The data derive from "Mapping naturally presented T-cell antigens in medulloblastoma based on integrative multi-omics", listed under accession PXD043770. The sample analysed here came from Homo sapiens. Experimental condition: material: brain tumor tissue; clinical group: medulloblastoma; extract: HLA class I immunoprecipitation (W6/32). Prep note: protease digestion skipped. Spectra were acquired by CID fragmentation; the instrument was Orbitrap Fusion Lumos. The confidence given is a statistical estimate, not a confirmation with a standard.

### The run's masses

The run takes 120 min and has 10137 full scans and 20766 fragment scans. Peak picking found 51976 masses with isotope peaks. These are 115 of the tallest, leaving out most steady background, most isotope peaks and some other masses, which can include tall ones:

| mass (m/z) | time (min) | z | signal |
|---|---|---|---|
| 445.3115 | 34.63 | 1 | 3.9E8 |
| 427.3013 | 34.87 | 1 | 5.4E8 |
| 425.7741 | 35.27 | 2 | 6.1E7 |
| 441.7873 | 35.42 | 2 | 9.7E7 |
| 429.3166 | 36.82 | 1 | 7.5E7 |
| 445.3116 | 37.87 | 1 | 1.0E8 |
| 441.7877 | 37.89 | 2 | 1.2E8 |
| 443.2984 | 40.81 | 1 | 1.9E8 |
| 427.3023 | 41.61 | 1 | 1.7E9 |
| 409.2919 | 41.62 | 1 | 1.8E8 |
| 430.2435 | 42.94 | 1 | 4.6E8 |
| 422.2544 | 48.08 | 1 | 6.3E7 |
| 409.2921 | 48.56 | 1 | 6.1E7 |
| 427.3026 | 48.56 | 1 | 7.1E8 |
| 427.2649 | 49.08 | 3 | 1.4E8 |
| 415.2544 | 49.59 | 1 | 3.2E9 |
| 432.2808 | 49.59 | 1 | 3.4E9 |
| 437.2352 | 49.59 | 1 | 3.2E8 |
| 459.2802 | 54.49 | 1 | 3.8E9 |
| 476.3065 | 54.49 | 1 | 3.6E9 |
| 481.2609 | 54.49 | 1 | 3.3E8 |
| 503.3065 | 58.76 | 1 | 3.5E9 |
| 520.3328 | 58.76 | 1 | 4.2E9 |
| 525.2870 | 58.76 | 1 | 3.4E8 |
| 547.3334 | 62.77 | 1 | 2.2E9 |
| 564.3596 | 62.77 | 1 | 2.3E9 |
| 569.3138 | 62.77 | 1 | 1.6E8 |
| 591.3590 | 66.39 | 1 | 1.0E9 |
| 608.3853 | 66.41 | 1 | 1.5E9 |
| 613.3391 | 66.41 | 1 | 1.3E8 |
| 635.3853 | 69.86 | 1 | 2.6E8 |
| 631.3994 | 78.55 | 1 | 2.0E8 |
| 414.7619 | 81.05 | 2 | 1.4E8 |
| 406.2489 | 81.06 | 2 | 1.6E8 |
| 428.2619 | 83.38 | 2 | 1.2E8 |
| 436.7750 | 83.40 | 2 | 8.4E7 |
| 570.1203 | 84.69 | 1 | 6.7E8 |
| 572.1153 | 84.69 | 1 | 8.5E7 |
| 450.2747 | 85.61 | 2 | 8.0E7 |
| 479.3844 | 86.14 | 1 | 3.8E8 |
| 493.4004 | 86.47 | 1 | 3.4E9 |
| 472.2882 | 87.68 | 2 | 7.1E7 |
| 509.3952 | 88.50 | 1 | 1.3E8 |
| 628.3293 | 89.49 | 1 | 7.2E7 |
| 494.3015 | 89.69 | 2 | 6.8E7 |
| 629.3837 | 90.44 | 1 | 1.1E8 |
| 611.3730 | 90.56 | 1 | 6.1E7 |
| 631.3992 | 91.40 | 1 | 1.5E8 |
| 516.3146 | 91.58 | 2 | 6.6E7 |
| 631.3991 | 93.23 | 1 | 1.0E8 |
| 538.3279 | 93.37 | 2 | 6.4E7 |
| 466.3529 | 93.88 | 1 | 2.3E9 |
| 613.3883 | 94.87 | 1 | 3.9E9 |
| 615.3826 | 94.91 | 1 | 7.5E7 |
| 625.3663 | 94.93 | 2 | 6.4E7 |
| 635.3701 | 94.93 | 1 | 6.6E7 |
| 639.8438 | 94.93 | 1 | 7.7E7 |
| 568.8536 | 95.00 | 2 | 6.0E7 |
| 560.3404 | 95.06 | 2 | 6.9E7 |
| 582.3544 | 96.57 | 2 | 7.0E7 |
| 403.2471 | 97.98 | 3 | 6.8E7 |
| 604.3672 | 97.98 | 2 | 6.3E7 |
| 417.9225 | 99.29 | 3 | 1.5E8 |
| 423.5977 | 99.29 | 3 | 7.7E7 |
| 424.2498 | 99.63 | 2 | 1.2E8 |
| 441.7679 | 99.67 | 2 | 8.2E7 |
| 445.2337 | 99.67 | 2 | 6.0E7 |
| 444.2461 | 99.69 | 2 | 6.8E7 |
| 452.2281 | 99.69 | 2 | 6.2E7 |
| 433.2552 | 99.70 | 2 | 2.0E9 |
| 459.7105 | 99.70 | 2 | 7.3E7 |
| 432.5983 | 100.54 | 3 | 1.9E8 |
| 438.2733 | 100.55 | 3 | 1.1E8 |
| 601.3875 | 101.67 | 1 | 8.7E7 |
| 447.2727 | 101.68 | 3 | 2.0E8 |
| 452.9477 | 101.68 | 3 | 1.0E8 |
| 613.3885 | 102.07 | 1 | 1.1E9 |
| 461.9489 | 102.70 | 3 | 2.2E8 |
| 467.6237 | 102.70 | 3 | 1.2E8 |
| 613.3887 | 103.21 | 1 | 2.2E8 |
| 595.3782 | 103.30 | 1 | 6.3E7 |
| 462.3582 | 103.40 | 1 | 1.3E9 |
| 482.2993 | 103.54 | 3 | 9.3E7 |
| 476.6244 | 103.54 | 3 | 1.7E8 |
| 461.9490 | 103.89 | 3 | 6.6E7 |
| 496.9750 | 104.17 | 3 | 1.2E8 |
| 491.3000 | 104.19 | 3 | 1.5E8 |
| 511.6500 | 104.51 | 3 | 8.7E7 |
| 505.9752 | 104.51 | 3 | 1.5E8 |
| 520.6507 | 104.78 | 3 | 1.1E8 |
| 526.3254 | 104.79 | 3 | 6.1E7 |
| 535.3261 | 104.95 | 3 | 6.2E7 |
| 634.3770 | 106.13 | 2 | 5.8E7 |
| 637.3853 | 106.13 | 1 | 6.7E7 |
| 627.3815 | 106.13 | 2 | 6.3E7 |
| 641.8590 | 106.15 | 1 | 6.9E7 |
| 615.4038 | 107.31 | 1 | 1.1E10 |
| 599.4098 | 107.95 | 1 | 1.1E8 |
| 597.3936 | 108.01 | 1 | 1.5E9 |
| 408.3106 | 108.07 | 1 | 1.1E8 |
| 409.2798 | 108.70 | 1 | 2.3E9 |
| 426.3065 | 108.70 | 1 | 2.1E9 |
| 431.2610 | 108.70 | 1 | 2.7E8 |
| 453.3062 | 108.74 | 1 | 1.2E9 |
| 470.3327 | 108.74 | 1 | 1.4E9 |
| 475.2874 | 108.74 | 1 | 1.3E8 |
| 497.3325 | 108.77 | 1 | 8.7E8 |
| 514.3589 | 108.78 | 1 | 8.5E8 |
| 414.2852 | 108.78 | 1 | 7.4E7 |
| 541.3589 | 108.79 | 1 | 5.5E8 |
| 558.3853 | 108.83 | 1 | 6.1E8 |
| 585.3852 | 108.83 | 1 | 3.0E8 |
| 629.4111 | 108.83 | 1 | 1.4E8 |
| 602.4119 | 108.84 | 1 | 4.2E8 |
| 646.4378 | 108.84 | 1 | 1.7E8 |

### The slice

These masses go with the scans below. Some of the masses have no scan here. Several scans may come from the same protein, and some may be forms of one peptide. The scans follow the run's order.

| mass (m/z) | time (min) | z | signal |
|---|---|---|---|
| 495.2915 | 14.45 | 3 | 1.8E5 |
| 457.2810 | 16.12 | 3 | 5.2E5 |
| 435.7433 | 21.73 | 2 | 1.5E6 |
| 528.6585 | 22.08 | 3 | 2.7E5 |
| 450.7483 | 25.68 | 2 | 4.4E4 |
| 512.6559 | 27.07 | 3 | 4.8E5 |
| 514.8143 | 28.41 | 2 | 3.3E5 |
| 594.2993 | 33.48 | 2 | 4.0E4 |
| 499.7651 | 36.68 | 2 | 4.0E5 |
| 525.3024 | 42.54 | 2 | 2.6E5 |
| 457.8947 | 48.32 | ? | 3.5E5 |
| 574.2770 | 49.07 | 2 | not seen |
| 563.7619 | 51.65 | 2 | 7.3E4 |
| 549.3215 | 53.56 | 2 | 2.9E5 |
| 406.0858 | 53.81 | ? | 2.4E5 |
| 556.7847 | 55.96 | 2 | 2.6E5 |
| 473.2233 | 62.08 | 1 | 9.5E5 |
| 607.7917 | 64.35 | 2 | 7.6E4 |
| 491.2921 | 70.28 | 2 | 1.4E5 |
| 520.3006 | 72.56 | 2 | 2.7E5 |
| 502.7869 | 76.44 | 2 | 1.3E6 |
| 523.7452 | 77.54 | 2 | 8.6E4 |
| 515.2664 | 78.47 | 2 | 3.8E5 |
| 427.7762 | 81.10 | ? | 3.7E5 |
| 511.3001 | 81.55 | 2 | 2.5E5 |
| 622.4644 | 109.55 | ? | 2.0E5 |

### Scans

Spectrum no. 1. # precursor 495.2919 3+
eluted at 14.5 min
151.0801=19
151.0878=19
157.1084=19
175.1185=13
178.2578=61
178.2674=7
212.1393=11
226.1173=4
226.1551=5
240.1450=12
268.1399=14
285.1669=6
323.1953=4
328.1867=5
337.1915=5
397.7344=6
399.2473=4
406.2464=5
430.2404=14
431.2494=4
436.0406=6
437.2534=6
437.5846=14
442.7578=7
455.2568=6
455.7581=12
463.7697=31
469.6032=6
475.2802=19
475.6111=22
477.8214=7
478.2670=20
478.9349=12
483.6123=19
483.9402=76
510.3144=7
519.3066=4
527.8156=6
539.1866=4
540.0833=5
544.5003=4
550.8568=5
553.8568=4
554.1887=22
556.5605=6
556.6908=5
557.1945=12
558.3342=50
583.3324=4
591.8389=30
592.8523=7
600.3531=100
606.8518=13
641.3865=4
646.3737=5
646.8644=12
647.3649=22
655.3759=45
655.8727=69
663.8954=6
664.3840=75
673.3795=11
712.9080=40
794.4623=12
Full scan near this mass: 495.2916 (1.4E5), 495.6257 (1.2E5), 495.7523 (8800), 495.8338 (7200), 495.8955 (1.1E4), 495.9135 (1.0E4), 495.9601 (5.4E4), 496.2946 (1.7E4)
Peak assignments: y10++ at 600.3531, y11++ at 664.3840, y11-NH3++ at 655.8727, y5 at 558.3342, b11++ at 655.3759, b7++ at 463.7697, y10-NH3++ at 591.8389, y1-H2O at 157.1084, y4 at 430.2404, b2-NH3 at 268.1399, b10++ at 606.8518, y1 at 175.1185, y7-NH3 at 794.4623, b11-NH3++ at 646.8644, b5 at 673.3795, b4 at 510.3144, y7-NH3++ at 397.7344, b8++ at 527.8156, b7-NH3++ at 455.2568, b2 at 285.1669, y7++ at 406.2464, b5-H2O++ at 328.1867, b11-H2O++ at 646.3737, internal PK at 226.1551, b5++ at 337.1915, internal QP at 226.1173, b8-NH3++ at 519.3066
Best hit: RQPKYPRKSAPR - 0.99

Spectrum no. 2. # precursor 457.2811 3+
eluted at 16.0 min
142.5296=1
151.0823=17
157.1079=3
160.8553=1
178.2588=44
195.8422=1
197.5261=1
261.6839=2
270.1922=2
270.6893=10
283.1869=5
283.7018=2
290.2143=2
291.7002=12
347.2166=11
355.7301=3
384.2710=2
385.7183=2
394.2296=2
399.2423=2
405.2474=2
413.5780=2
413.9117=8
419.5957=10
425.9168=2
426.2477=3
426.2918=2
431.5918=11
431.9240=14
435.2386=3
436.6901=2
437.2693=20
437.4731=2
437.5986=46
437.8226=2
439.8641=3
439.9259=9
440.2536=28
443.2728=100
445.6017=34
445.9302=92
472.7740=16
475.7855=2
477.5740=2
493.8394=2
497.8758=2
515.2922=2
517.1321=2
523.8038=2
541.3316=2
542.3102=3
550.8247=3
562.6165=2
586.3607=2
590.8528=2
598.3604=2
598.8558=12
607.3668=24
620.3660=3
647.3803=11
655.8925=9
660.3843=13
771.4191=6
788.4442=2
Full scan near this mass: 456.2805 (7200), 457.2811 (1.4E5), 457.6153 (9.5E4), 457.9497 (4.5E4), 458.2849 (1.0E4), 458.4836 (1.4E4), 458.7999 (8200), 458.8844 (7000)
Peak assignments: y9++ at 607.3668, y7++ at 472.7740, y5 at 660.3843, b4++ at 291.7002, y9-NH3++ at 598.8558, b5-NH3++ at 347.2166, y6-NH3 at 771.4191, b4-NH3++ at 283.1869, y8++ at 550.8247, y3 at 435.2386, y8-NH3++ at 542.3102, b5++ at 355.7301, y1-H2O at 157.1079, y6 at 788.4442, b9++ at 598.3604, b3 at 426.2918, y9+++ at 405.2474, b2 at 270.1922
Best hit: RLRRQPKYPR - 0.99

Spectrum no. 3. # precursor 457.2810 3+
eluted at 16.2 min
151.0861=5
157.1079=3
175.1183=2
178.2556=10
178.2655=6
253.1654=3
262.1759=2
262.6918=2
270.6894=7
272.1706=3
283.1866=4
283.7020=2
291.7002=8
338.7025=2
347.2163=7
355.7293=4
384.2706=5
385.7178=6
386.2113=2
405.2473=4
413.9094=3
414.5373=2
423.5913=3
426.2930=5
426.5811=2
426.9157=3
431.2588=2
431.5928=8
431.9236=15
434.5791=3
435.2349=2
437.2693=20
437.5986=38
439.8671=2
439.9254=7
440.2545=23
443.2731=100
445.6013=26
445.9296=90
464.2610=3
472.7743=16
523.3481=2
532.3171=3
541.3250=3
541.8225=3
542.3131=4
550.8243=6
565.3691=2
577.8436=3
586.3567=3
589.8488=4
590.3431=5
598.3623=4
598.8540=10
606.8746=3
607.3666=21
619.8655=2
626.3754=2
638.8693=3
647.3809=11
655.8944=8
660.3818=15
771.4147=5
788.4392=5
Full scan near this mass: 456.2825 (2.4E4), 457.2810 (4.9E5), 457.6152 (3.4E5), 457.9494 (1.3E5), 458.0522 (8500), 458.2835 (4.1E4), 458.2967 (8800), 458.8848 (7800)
Same precursor as scan 2 and at about the same time. The peaks in common include that scan's b9++, y3, y5, y6, y7++, y8++, y9++ and y9+++.
Peak assignments: y9++ at 607.3666, y7++ at 472.7743, y5 at 660.3818, y9-NH3++ at 598.8540, b4++ at 291.7002, b5-NH3++ at 347.2163, y8++ at 550.8243, y6-NH3 at 771.4147, y6 at 788.4392, b3 at 426.2930, y9+++ at 405.2473, b9-NH3++ at 589.8488, b4-NH3++ at 283.1866, y8-NH3++ at 542.3131, b9++ at 598.3623, b5++ at 355.7293, y2 at 272.1706, y1-H2O at 157.1079, y7-NH3++ at 464.2610, b2-NH3 at 253.1654, b8-NH3++ iso1 at 541.8225, b8-NH3++ at 541.3250, y3 at 435.2349, y6-NH3++ at 386.2113, y1 at 175.1183, b4-NH3 at 565.3691
Best hit: RLRRQPKYPR - 0.99

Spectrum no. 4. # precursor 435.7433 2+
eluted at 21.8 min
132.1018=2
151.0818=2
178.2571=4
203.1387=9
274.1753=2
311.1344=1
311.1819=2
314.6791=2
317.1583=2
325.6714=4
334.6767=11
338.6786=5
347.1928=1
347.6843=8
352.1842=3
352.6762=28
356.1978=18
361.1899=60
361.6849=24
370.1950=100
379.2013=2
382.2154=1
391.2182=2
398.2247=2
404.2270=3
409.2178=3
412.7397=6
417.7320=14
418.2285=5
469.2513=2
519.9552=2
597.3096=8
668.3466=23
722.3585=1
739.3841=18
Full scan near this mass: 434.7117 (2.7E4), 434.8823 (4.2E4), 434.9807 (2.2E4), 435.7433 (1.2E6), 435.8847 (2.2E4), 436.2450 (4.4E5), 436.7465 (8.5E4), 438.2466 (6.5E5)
Peak assignments: b8++ at 370.1950, b8-H2O++ at 361.1899, b8-NH3++ at 361.6849, b7 at 668.3466, b8 at 739.3841, b7++ at 334.6767, y2 at 203.1387, b6 at 597.3096, b7-H2O++ at 325.6714, y1 at 132.1018, y3 at 274.1753, b3 at 311.1819, y8-H2O++ at 398.2247, b5 at 469.2513, b8-NH3 at 722.3585
Best hit: GPRGTQAAL - 0.99

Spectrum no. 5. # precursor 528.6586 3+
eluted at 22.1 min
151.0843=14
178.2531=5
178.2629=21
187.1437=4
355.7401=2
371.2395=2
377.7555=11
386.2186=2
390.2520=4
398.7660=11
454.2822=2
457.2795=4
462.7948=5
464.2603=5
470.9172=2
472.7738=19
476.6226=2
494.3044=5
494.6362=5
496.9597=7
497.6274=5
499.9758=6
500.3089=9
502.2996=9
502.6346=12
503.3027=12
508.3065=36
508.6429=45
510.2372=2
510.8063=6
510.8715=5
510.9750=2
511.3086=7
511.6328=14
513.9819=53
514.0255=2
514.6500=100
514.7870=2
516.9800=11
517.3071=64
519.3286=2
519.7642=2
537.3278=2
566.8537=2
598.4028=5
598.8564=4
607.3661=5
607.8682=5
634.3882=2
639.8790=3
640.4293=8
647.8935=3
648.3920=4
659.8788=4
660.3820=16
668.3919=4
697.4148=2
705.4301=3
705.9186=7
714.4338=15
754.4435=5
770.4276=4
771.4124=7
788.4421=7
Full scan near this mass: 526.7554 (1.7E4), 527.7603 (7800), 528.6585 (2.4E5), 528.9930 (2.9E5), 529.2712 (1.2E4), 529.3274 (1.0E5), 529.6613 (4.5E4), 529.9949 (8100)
Compared with scan 2, the neutral mass is about 214.13 Da heavier. Recurring here: scan 2's y5, y6, y7++ and y9++. Moved by the same mass, divided by the ion's charge: scan 2's b3 to 640.4293 (b5 here), b4++ to 398.7660 (b6++ here), b5++ to 462.7948 (b7++ here), b9++ to 705.4301 (b11++ here).
Peak assignments: y7++ at 472.7738, y5 at 660.3820, b6++ at 398.7660, b5 at 640.4293, y6-NH3 at 771.4124, y6 at 788.4421, y9++ iso1 at 607.8682, y7-NH3++ at 464.2603, b7++ at 462.7948, y9++ at 607.3661, b10-NH3++ at 648.3920, y9-NH3++ at 598.8564, b6-NH3++ at 390.2520, y10+++ at 457.2795, a2 at 187.1437, b11++ at 705.4301, b10-H2O++ at 647.8935, b7-NH3++ at 454.2822, b3 at 371.2395, b9-NH3++ at 566.8537
Best hit: TLRLRRQPKYPR - 0.90

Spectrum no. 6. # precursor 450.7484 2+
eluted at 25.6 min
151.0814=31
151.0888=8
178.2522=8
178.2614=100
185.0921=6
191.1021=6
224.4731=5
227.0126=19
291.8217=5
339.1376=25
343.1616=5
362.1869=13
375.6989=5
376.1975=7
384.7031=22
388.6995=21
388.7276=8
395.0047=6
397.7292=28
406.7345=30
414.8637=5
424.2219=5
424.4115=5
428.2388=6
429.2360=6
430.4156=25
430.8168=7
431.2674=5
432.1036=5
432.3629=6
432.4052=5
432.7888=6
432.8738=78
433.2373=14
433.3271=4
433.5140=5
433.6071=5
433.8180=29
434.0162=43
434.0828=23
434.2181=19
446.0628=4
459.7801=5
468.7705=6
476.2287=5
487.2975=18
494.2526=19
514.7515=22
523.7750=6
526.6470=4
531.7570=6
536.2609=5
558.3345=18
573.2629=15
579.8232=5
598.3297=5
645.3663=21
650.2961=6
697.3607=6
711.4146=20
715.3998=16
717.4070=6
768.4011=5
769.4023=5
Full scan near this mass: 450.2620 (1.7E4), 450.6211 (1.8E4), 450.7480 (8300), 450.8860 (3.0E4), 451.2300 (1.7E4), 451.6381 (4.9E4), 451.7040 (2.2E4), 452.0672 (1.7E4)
Peak assignments: y6 at 645.3663, y4 at 487.2975, y5 at 558.3345, b8-H2O++ at 376.1975, b2 at 185.0921, b8 at 769.4023, b4 at 343.1616
Best hit: SPASAARQL - 0.85

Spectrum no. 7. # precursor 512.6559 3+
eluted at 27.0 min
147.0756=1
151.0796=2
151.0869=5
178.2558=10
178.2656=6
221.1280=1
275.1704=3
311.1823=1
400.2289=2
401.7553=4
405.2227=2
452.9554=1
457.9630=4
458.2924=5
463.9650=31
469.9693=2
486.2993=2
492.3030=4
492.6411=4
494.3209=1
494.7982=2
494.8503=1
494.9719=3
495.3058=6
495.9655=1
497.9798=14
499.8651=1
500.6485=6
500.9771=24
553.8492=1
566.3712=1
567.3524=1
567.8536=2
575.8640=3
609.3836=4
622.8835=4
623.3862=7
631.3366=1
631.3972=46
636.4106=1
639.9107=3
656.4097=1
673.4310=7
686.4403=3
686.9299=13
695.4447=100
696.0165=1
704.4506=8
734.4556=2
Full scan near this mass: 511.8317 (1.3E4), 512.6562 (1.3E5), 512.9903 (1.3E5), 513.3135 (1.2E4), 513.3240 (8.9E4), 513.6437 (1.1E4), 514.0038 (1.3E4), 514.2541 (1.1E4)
Peak assignments: b11++ at 695.4447, b10++ at 631.3972, b11-NH3++ at 686.9299, b10-NH3++ at 622.8835, b6++ at 401.7553, y2 at 275.1704, b11-H2O++ at 686.4403, y6 at 734.4556, b3 at 405.2227, b9++ at 567.3524, y1 at 147.0756, a2 at 221.1280, y9++ at 566.3712
Best hit: TFRIKRFLAKKQ - 0.90

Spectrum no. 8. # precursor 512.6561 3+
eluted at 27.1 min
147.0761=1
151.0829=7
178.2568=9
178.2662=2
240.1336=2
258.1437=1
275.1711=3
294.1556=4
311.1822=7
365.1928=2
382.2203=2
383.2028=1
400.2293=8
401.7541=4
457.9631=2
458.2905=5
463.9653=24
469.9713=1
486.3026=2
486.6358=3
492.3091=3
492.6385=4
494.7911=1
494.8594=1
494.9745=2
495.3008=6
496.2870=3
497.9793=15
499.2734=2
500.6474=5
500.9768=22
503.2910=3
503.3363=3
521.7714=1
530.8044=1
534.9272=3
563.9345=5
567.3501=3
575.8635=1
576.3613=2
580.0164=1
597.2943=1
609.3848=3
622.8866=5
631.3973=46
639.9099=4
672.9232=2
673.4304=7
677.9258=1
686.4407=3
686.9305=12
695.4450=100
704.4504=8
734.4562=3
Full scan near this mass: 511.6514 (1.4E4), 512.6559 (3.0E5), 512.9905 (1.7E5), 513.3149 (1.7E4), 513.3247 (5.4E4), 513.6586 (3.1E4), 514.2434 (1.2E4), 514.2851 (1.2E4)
Same precursor as scan 7 and at about the same time. Recurring here: that scan's b6++, b9++, b10++, b11++, y1, y2 and y6.
Peak assignments: b11++ at 695.4450, b10++ at 631.3973, b11-NH3++ at 686.9305, b10-NH3++ at 622.8866, b6++ at 401.7541, y2 at 275.1711, b9++ at 567.3501, b11-H2O++ at 686.4407, y6 at 734.4562, y1 at 147.0761, y2-NH3 at 258.1437
Best hit: TFRIKRFLAKKQ - 0.90

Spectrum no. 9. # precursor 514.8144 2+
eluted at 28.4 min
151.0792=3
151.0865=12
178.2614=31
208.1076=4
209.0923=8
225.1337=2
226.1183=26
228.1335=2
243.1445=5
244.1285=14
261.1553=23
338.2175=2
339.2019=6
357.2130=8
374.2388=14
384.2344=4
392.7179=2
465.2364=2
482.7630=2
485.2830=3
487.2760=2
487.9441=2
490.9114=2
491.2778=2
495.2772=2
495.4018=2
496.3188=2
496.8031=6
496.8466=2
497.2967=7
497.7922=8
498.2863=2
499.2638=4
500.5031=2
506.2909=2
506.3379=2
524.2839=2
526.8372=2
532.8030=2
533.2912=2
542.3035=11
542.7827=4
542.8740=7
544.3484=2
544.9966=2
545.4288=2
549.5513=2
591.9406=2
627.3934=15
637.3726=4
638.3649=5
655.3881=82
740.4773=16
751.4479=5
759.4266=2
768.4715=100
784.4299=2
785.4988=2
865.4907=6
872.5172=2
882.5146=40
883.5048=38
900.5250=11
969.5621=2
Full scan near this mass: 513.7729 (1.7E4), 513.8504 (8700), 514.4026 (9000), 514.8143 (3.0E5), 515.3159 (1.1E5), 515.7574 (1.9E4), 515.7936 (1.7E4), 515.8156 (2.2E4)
Peak assignments: b7 at 768.4715, b6 at 655.3881, b8 at 882.5146, y2 at 261.1553, a7 at 740.4773, a6 at 627.3934, y3 at 374.2388, y2-NH3 at 244.1285, b5 at 542.3035, y3-NH3 at 357.2130, b8-NH3 at 865.4907, b4++ at 243.1445, b7-NH3 at 751.4479, b6-NH3 at 638.3649, b3 at 384.2344, b6-H2O at 637.3726, b4 at 485.2830, internal LN at 228.1335, y8 at 872.5172, y5 at 544.3484
Best hit: RLNTGILNK - 0.99

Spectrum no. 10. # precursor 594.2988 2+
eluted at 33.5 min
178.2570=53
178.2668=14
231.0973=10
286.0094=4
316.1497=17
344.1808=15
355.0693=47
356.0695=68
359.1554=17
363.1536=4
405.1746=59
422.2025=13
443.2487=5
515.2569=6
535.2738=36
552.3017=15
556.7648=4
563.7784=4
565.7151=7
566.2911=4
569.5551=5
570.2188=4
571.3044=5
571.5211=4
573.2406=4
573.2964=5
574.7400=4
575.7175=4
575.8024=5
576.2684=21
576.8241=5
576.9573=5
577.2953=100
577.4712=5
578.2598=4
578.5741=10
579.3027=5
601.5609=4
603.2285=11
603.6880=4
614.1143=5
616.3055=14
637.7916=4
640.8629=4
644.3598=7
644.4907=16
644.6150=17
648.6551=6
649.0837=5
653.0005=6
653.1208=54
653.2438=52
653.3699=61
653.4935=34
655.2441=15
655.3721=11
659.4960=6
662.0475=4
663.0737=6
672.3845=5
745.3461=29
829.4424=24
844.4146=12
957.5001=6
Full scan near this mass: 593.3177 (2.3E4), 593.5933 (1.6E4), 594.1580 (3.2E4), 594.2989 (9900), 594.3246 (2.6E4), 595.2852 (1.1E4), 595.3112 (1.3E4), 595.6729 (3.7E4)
Peak assignments: y7 at 745.3461, b7 at 829.4424, y4 at 359.1554, b3 at 344.1808, y6 at 616.3055, y8 at 844.4146, b2 at 231.0973, y9 at 957.5001, y5 at 515.2569, b4 at 443.2487
Best hit: TELVETRPAGD - 0.90

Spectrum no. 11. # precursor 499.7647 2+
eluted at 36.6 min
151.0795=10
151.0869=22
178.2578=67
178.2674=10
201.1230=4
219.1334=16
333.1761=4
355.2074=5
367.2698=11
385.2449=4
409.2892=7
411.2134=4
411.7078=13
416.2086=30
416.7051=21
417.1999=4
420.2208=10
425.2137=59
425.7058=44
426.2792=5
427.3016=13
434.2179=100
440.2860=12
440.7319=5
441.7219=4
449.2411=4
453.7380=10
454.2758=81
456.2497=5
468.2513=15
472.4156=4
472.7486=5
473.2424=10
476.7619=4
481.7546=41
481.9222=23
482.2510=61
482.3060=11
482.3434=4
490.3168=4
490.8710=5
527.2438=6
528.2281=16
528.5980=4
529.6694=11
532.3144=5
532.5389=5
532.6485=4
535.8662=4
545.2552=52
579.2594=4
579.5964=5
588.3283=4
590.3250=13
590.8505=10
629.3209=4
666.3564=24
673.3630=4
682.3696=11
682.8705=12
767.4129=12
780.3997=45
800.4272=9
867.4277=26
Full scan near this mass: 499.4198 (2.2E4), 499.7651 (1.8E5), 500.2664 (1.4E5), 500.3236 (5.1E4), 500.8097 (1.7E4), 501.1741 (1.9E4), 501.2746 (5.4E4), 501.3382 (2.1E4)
Peak assignments: b8++ at 434.2179, b4 at 454.2758, b8-H2O++ at 425.2137, y5 at 545.2552, b7 at 780.3997, b8-NH3++ at 425.7058, b8 at 867.4277, b6 at 666.3564, y2 at 219.1334, y5-NH3 at 528.2281, y7 at 800.4272, y5-H2O at 527.2438, b3 at 355.2074, a4 at 426.2792, y8-NH3++ at 440.7319, y2-H2O at 201.1230, y3 at 333.1761, y8++ at 449.2411
Best hit: TPRVPDNSL - 0.99

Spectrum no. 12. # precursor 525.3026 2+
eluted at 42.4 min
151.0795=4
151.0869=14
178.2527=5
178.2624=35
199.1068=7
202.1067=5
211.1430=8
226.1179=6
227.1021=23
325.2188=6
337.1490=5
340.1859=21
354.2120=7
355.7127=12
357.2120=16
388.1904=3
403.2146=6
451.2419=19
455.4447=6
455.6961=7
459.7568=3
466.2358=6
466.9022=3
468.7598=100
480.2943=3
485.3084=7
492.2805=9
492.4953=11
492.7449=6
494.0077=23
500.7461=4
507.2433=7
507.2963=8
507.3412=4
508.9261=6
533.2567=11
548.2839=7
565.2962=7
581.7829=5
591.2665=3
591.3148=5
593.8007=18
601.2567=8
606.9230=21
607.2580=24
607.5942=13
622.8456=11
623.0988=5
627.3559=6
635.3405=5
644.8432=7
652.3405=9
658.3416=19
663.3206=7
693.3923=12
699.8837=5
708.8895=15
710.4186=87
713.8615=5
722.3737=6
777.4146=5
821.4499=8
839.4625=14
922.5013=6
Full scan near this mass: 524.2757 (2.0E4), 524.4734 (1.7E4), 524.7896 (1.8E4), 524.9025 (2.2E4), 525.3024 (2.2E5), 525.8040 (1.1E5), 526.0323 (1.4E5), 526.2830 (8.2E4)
Peak assignments: y8++ at 468.7598, y6 at 710.4186, internal PE at 227.1021, b3 at 340.1859, b8-NH3++ at 451.2419, y3 at 357.2120, y7 at 839.4625, y6++ at 355.7127, b6 at 693.3923, y7-H2O at 821.4499, b2 at 211.1430, y4 at 485.3084, internal PE-CO at 199.1068, internal PQK at 354.2120, b5 at 565.2962, internal PQ at 226.1179, b8++ at 459.7568
Best hit: IPEPQKPQL - 0.99

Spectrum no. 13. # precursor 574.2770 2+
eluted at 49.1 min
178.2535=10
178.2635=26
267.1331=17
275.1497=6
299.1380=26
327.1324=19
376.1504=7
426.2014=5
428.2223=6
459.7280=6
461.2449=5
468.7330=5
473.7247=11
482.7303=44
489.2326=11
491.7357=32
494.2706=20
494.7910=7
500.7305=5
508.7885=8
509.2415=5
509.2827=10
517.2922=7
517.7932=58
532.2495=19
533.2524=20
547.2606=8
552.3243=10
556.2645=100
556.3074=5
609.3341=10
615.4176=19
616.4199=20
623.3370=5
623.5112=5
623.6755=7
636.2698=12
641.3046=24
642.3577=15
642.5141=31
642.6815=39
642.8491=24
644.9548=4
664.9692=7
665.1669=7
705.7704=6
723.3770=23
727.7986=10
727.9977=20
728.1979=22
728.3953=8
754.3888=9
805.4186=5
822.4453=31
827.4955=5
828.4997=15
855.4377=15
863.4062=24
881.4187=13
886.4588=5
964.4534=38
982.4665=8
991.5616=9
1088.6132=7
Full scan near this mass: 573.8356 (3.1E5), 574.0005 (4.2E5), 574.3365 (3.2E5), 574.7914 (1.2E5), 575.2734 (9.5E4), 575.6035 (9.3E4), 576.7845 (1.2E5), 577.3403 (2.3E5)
Peak assignments: b8-H2O++ at 482.7303, b8-H2O at 964.4534, b8++ at 491.7357, b7-H2O at 863.4062, y5 at 641.3046, y4 at 494.2706, y2 at 267.1331, y7 at 855.4377, b7 at 881.4187, b5-H2O at 636.2698, b4-H2O at 489.2326, y6 at 754.3888, b8 at 982.4665, b3-H2O at 376.1504, y7++ at 428.2223
Best hit: EYTLM[+15.9949]RATF - 0.99

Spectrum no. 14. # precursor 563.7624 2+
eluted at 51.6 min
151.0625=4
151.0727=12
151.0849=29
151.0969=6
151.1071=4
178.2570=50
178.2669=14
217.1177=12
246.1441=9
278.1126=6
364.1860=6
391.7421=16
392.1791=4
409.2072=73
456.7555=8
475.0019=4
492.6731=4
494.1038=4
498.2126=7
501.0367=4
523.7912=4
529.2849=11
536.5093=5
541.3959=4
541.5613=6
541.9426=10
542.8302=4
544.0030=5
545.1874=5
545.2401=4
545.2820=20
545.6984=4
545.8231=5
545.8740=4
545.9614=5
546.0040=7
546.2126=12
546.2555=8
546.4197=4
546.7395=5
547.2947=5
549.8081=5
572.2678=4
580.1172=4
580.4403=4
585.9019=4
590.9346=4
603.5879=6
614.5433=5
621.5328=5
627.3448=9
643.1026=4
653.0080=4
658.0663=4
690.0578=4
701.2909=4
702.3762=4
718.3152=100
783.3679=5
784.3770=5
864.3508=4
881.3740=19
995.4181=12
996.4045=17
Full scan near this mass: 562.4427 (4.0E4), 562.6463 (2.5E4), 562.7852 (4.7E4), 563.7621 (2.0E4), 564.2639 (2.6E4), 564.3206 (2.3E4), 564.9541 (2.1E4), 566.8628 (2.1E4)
Peak assignments: b6 at 718.3152, y3 at 409.2072, b7 at 881.3740, b8 at 995.4181, y2 at 246.1441, y6 iso1 at 784.3770, y6 at 783.3679, y3-NH3 at 392.1791, y4 at 572.2678, b6-NH3 at 701.2909, b7-NH3 at 864.3508
Best hit: TQNPNYYNL - 0.99

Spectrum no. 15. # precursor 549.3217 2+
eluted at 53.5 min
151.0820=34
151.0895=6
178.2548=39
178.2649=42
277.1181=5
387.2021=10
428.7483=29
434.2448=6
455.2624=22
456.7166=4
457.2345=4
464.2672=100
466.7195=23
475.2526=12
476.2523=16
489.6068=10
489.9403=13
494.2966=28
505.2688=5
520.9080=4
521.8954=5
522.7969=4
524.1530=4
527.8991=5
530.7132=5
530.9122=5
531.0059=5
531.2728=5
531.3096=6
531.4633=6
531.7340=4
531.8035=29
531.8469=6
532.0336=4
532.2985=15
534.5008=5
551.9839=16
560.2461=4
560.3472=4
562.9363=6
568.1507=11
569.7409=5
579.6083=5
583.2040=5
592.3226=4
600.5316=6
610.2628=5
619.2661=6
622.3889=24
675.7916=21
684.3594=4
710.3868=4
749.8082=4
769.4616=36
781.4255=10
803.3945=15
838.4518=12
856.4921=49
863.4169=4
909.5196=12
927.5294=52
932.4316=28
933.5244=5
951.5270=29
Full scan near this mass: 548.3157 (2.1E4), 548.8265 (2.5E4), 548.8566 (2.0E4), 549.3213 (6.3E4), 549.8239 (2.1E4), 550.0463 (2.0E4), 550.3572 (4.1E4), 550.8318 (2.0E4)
Peak assignments: y8++ at 464.2672, y8 at 927.5294, y7 at 856.4921, y6 at 769.4616, b9 at 951.5270, y7++ at 428.7483, y4 at 494.2966, y5 at 622.3889, y8-H2O++ at 455.2624, b5 at 476.2523, y8-H2O at 909.5196, b8 at 838.4518, b9-H2O at 933.5244
Best hit: GLASFKSFLK - 0.99
Likely also present: YAKDDPLEF, charge 2, m/z 549.26; its peaks: y4 at 505.2688, b7 at 803.3945, y7 at 863.4169, b8 at 932.4316

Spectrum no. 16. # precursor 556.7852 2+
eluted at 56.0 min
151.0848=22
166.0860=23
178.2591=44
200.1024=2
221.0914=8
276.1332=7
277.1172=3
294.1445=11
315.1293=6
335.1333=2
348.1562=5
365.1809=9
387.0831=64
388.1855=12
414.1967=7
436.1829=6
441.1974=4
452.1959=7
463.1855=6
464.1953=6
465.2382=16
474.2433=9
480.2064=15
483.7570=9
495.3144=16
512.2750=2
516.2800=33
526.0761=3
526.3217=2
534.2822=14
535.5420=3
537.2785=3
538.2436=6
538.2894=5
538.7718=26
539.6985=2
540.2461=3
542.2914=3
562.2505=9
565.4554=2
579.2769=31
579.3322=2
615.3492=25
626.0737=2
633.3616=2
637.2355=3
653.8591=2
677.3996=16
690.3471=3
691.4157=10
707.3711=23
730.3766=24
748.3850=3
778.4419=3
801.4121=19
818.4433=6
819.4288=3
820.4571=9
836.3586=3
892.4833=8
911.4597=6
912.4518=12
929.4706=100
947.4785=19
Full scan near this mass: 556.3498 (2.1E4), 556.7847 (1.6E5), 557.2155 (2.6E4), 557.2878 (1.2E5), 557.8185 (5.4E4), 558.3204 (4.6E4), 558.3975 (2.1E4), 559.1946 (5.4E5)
Peak assignments: b8-H2O at 929.4706, b4-H2O at 516.2800, y5 at 579.2769, b5-H2O at 615.3492, b6-H2O at 730.3766, y6 at 707.3711, y1 at 166.0860, b7-H2O at 801.4121, b8 at 947.4785, b8-H2O++ at 465.2382, y4 at 480.2064, b3-H2O at 388.1855, y2 at 294.1445, b8++ at 474.2433, y8-NH3++ at 483.7570, y7 at 820.4571, y3 at 365.1809, y5-NH3 at 562.2505, internal VDAQ at 414.1967, y2-H2O at 276.1332, y4-NH3 at 463.1855, internal DAQ at 315.1293, y3-NH3 at 348.1562, b7 at 819.4288, y2-NH3 at 277.1172, b6 at 748.3850, y6-NH3 at 690.3471, internal AQ at 200.1024, b5 at 633.3616
Best hit: EYLKVDAQF - 0.99

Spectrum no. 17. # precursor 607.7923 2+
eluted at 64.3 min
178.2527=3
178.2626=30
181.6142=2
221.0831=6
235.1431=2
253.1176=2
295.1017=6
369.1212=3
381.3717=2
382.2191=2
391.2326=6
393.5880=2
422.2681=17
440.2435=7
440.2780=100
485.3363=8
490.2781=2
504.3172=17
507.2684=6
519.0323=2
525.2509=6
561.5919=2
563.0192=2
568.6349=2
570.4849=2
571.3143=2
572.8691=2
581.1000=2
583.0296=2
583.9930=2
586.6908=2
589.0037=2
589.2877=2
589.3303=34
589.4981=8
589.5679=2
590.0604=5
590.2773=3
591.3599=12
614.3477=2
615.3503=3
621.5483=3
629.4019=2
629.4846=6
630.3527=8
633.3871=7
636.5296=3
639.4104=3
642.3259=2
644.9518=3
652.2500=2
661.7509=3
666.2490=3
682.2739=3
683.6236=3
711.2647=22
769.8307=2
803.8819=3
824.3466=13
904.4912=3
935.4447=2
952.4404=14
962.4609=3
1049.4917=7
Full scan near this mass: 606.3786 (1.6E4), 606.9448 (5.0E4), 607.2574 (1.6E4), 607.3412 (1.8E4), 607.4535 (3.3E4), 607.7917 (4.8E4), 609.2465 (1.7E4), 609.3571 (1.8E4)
Peak assignments: y6 at 711.2647, b4 at 504.3172, y8 at 952.4404, y7 at 824.3466, b9 at 1049.4917, b9++ at 525.2509, b3 at 391.2326, b8 at 962.4609, a2 at 235.1431, y2 at 253.1176
Best hit: VYKIPDDMSF - 0.99

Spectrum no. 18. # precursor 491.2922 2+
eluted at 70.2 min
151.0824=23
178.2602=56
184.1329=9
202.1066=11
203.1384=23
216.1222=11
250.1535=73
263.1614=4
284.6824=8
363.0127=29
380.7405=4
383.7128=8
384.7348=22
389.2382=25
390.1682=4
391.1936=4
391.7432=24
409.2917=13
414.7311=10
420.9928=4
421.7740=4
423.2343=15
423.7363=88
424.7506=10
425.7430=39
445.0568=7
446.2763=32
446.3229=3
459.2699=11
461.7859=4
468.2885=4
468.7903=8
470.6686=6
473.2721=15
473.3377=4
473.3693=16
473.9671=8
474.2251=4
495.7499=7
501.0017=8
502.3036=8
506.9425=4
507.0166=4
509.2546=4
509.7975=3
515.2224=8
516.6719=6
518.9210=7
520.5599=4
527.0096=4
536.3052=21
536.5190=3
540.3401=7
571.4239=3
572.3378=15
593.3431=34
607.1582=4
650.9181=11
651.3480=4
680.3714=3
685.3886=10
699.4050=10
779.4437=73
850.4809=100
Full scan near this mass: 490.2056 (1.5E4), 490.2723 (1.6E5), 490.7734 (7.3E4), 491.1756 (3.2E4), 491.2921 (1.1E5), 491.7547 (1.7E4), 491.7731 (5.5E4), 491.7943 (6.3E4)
Peak assignments: b8 at 850.4809, b7 at 779.4437, b8++ at 425.7430, b5 at 593.3431, b4 at 446.2763, y4 at 389.2382, y2 at 203.1384, y5 at 536.3052, b6 at 680.3714
Best hit: KAFVFSVAL - 0.99

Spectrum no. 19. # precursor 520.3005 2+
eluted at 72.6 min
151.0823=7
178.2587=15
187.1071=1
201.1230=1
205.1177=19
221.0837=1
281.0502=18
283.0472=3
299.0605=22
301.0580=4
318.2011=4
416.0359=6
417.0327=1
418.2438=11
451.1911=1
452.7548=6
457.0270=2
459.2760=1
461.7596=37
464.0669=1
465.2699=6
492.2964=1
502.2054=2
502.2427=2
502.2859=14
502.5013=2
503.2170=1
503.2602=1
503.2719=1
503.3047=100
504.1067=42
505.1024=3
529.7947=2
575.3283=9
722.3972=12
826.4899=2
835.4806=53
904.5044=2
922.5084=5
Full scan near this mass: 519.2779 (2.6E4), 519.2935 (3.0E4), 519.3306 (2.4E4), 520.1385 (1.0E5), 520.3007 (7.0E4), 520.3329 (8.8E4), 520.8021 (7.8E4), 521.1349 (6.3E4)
Peak assignments: b7 at 835.4806, b8++ at 461.7596, y2 at 205.1177, b6 at 722.3972, b7++ at 418.2438, b5 at 575.3283, b8-H2O++ at 452.7548, y4 at 465.2699, b8 at 922.5084, y3 at 318.2011, b8-H2O at 904.5044, y2-H2O at 187.1071
Best hit: RASFIFISV - 0.99

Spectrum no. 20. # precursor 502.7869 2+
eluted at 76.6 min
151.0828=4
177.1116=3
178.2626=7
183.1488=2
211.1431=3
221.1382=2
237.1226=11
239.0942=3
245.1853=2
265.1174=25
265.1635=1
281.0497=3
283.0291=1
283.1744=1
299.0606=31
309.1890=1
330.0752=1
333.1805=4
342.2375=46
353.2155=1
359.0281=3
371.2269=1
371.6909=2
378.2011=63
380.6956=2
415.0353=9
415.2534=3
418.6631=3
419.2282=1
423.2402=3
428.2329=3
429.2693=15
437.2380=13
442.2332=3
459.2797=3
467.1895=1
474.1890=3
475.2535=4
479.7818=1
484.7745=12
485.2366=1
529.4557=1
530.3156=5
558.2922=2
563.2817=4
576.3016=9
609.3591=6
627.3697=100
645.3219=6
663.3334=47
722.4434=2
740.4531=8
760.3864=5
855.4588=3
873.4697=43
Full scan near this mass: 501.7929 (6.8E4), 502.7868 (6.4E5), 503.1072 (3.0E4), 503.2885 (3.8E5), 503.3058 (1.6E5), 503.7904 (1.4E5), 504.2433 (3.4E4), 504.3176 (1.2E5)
Peak assignments: y6 at 627.3697, b3 at 378.2011, b6 at 663.3334, y3 at 342.2375, b8 at 873.4697, b2 at 265.1174, y4 at 429.2693, a2 at 237.1226, b5 at 576.3016, y7 at 740.4531, b6-H2O at 645.3219, y6-H2O at 609.3591, b7 at 760.3864, y5 at 530.3156, b4 at 475.2535, b8-H2O at 855.4588, internal LP at 211.1431, b5-H2O at 558.2922, y7-H2O at 722.4434, internal LP-CO at 183.1488, y2 at 245.1853
Best hit: TYLPTSPLL - 0.99

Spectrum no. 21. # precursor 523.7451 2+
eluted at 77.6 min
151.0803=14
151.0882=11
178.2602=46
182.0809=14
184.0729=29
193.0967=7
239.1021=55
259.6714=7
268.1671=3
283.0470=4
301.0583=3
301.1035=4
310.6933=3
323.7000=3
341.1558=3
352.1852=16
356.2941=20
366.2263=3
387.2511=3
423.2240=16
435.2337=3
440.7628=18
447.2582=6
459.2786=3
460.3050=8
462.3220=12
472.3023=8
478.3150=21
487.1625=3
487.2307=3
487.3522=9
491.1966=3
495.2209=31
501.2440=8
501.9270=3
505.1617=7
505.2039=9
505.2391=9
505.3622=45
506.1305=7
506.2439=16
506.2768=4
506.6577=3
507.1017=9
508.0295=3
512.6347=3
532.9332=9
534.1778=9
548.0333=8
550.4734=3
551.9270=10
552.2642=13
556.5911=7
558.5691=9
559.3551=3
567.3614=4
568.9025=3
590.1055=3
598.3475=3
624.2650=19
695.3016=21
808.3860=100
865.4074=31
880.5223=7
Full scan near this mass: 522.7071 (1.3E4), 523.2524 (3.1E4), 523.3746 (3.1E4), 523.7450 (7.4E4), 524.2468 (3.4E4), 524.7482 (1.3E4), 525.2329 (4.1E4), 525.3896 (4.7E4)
Peak assignments: b7 at 808.3860, y2 at 239.1021, b8 at 865.4074, b4 at 495.2209, b6 at 695.3016, b5 at 624.2650, y4 at 423.2240, y3 at 352.1852, y1 at 182.0809, y5 at 552.2642
Best hit: FAFEEAIGY - 0.99

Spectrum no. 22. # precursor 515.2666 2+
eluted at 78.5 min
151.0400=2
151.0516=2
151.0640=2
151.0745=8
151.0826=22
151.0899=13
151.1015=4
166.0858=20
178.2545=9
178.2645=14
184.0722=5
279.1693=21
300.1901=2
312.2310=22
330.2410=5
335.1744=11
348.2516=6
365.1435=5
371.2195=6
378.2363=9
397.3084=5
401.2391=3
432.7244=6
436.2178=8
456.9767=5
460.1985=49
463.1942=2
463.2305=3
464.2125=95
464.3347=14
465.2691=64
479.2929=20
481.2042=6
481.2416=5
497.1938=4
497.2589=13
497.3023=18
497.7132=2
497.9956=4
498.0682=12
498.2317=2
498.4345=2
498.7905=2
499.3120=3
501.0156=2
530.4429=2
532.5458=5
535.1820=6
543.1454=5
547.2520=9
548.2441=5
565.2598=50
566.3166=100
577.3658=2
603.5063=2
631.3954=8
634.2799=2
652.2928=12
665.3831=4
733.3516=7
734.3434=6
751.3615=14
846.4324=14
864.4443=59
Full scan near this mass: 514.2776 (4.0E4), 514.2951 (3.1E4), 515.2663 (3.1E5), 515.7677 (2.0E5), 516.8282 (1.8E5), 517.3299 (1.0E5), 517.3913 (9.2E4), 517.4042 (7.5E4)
Peak assignments: y5 at 566.3166, b4 at 464.2125, y4 at 465.2691, b8 at 864.4443, b5 at 565.2598, y2 at 279.1693, y1 at 166.0858, b7 at 751.3615, b8-H2O at 846.4324, b6 at 652.2928, b5-H2O at 547.2520, y3 at 378.2363, a4 at 436.2178, b7-H2O at 733.3516, b3 at 365.1435, y6 at 665.3831, internal TSVL at 401.2391, internal SVL at 300.1901, b6-H2O at 634.2799
Best hit: SYNVTSVLF - 0.99

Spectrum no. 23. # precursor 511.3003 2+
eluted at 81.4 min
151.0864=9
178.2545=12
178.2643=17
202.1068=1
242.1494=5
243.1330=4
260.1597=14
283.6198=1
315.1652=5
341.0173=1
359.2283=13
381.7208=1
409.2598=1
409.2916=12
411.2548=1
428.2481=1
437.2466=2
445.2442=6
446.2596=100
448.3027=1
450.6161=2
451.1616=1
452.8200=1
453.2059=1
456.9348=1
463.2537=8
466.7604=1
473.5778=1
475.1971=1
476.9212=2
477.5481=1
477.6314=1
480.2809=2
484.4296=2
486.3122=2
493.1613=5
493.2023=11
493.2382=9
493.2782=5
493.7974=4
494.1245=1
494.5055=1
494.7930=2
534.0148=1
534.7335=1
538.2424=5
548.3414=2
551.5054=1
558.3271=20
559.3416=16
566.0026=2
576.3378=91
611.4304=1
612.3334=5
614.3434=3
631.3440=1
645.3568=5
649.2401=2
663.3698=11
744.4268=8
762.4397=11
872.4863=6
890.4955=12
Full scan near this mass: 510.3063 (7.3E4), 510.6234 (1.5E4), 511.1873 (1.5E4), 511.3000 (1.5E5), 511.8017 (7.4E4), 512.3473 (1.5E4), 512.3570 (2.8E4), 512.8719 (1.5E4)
Peak assignments: y4 at 446.2596, b5 at 576.3378, b5-H2O at 558.3271, y5 at 559.3416, y2 at 260.1597, y3 at 359.2283, b8 at 890.4955, b6 at 663.3698, b7 at 762.4397, b4 at 463.2537, b7-H2O at 744.4268, b4-H2O at 445.2442, b8-H2O at 872.4863, y2-H2O at 242.1494, internal SVQ at 315.1652, b6-H2O at 645.3568, y2-NH3 at 243.1330, a5 at 548.3414, y4-H2O at 428.2481
Best hit: VYSIISVQL - 0.99

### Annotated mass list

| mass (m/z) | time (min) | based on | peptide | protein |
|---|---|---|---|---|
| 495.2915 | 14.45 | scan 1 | RQPKYPRKSAPR | RPL23A |
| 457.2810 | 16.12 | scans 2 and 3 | RLRRQPKYPR | RPL23A |
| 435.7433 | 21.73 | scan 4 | GPRGTQAAL | PLXNB3 |
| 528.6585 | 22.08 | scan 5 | TLRLRRQPKYPR | RPL23A |
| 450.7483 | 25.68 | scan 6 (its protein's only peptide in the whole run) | SPASAARQL | FSTL4 (rests on one peptide) |
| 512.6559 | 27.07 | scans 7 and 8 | TFRIKRFLAKKQ | RPL39 |
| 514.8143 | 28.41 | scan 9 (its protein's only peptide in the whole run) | RLNTGILNK | TOP1 (rests on one peptide) |
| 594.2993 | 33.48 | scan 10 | TELVETRPAGD | HLA-B (or a close relative) |
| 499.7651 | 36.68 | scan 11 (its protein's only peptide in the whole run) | TPRVPDNSL | TNFAIP1 (rests on one peptide) |
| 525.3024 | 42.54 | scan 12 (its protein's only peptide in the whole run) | IPEPQKPQL | TJP1 (rests on one peptide) |
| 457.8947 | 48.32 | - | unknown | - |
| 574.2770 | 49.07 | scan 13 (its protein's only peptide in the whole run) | EYTLM[+15.9949]RATF | IRS2 (rests on one peptide) |
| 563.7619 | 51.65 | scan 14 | TQNPNYYNL | SNRNP200 |
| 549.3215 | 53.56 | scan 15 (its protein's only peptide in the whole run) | GLASFKSFLK | RGS5 (rests on one peptide) |
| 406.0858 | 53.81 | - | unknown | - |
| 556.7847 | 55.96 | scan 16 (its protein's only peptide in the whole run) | EYLKVDAQF | YARS1 (rests on one peptide) |
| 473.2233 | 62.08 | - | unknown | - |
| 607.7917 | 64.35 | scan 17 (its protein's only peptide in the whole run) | VYKIPDDMSF | VAT1L (rests on one peptide) |
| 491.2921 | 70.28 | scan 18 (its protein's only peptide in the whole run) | KAFVFSVAL | C16orf87 (rests on one peptide) |
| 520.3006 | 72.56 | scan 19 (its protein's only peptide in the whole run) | RASFIFISV | SLC43A3 (rests on one peptide) |
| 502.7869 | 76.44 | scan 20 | TYLPTSPLL | NRDC |
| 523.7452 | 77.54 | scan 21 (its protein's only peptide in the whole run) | FAFEEAIGY | PGM2 (rests on one peptide) |
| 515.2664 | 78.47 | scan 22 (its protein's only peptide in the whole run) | SYNVTSVLF | LCN2 (rests on one peptide) |
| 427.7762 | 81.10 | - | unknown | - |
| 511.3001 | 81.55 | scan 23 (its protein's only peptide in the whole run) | VYSIISVQL | TMBIM1 (rests on one peptide) |
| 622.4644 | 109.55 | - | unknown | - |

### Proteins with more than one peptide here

- Scans 1, 2, 3 and 5: 3 peptides of Large ribosomal subunit protein uL23 (RPL23A, P62750). These scans cover residues 51-67 of its 156 residues.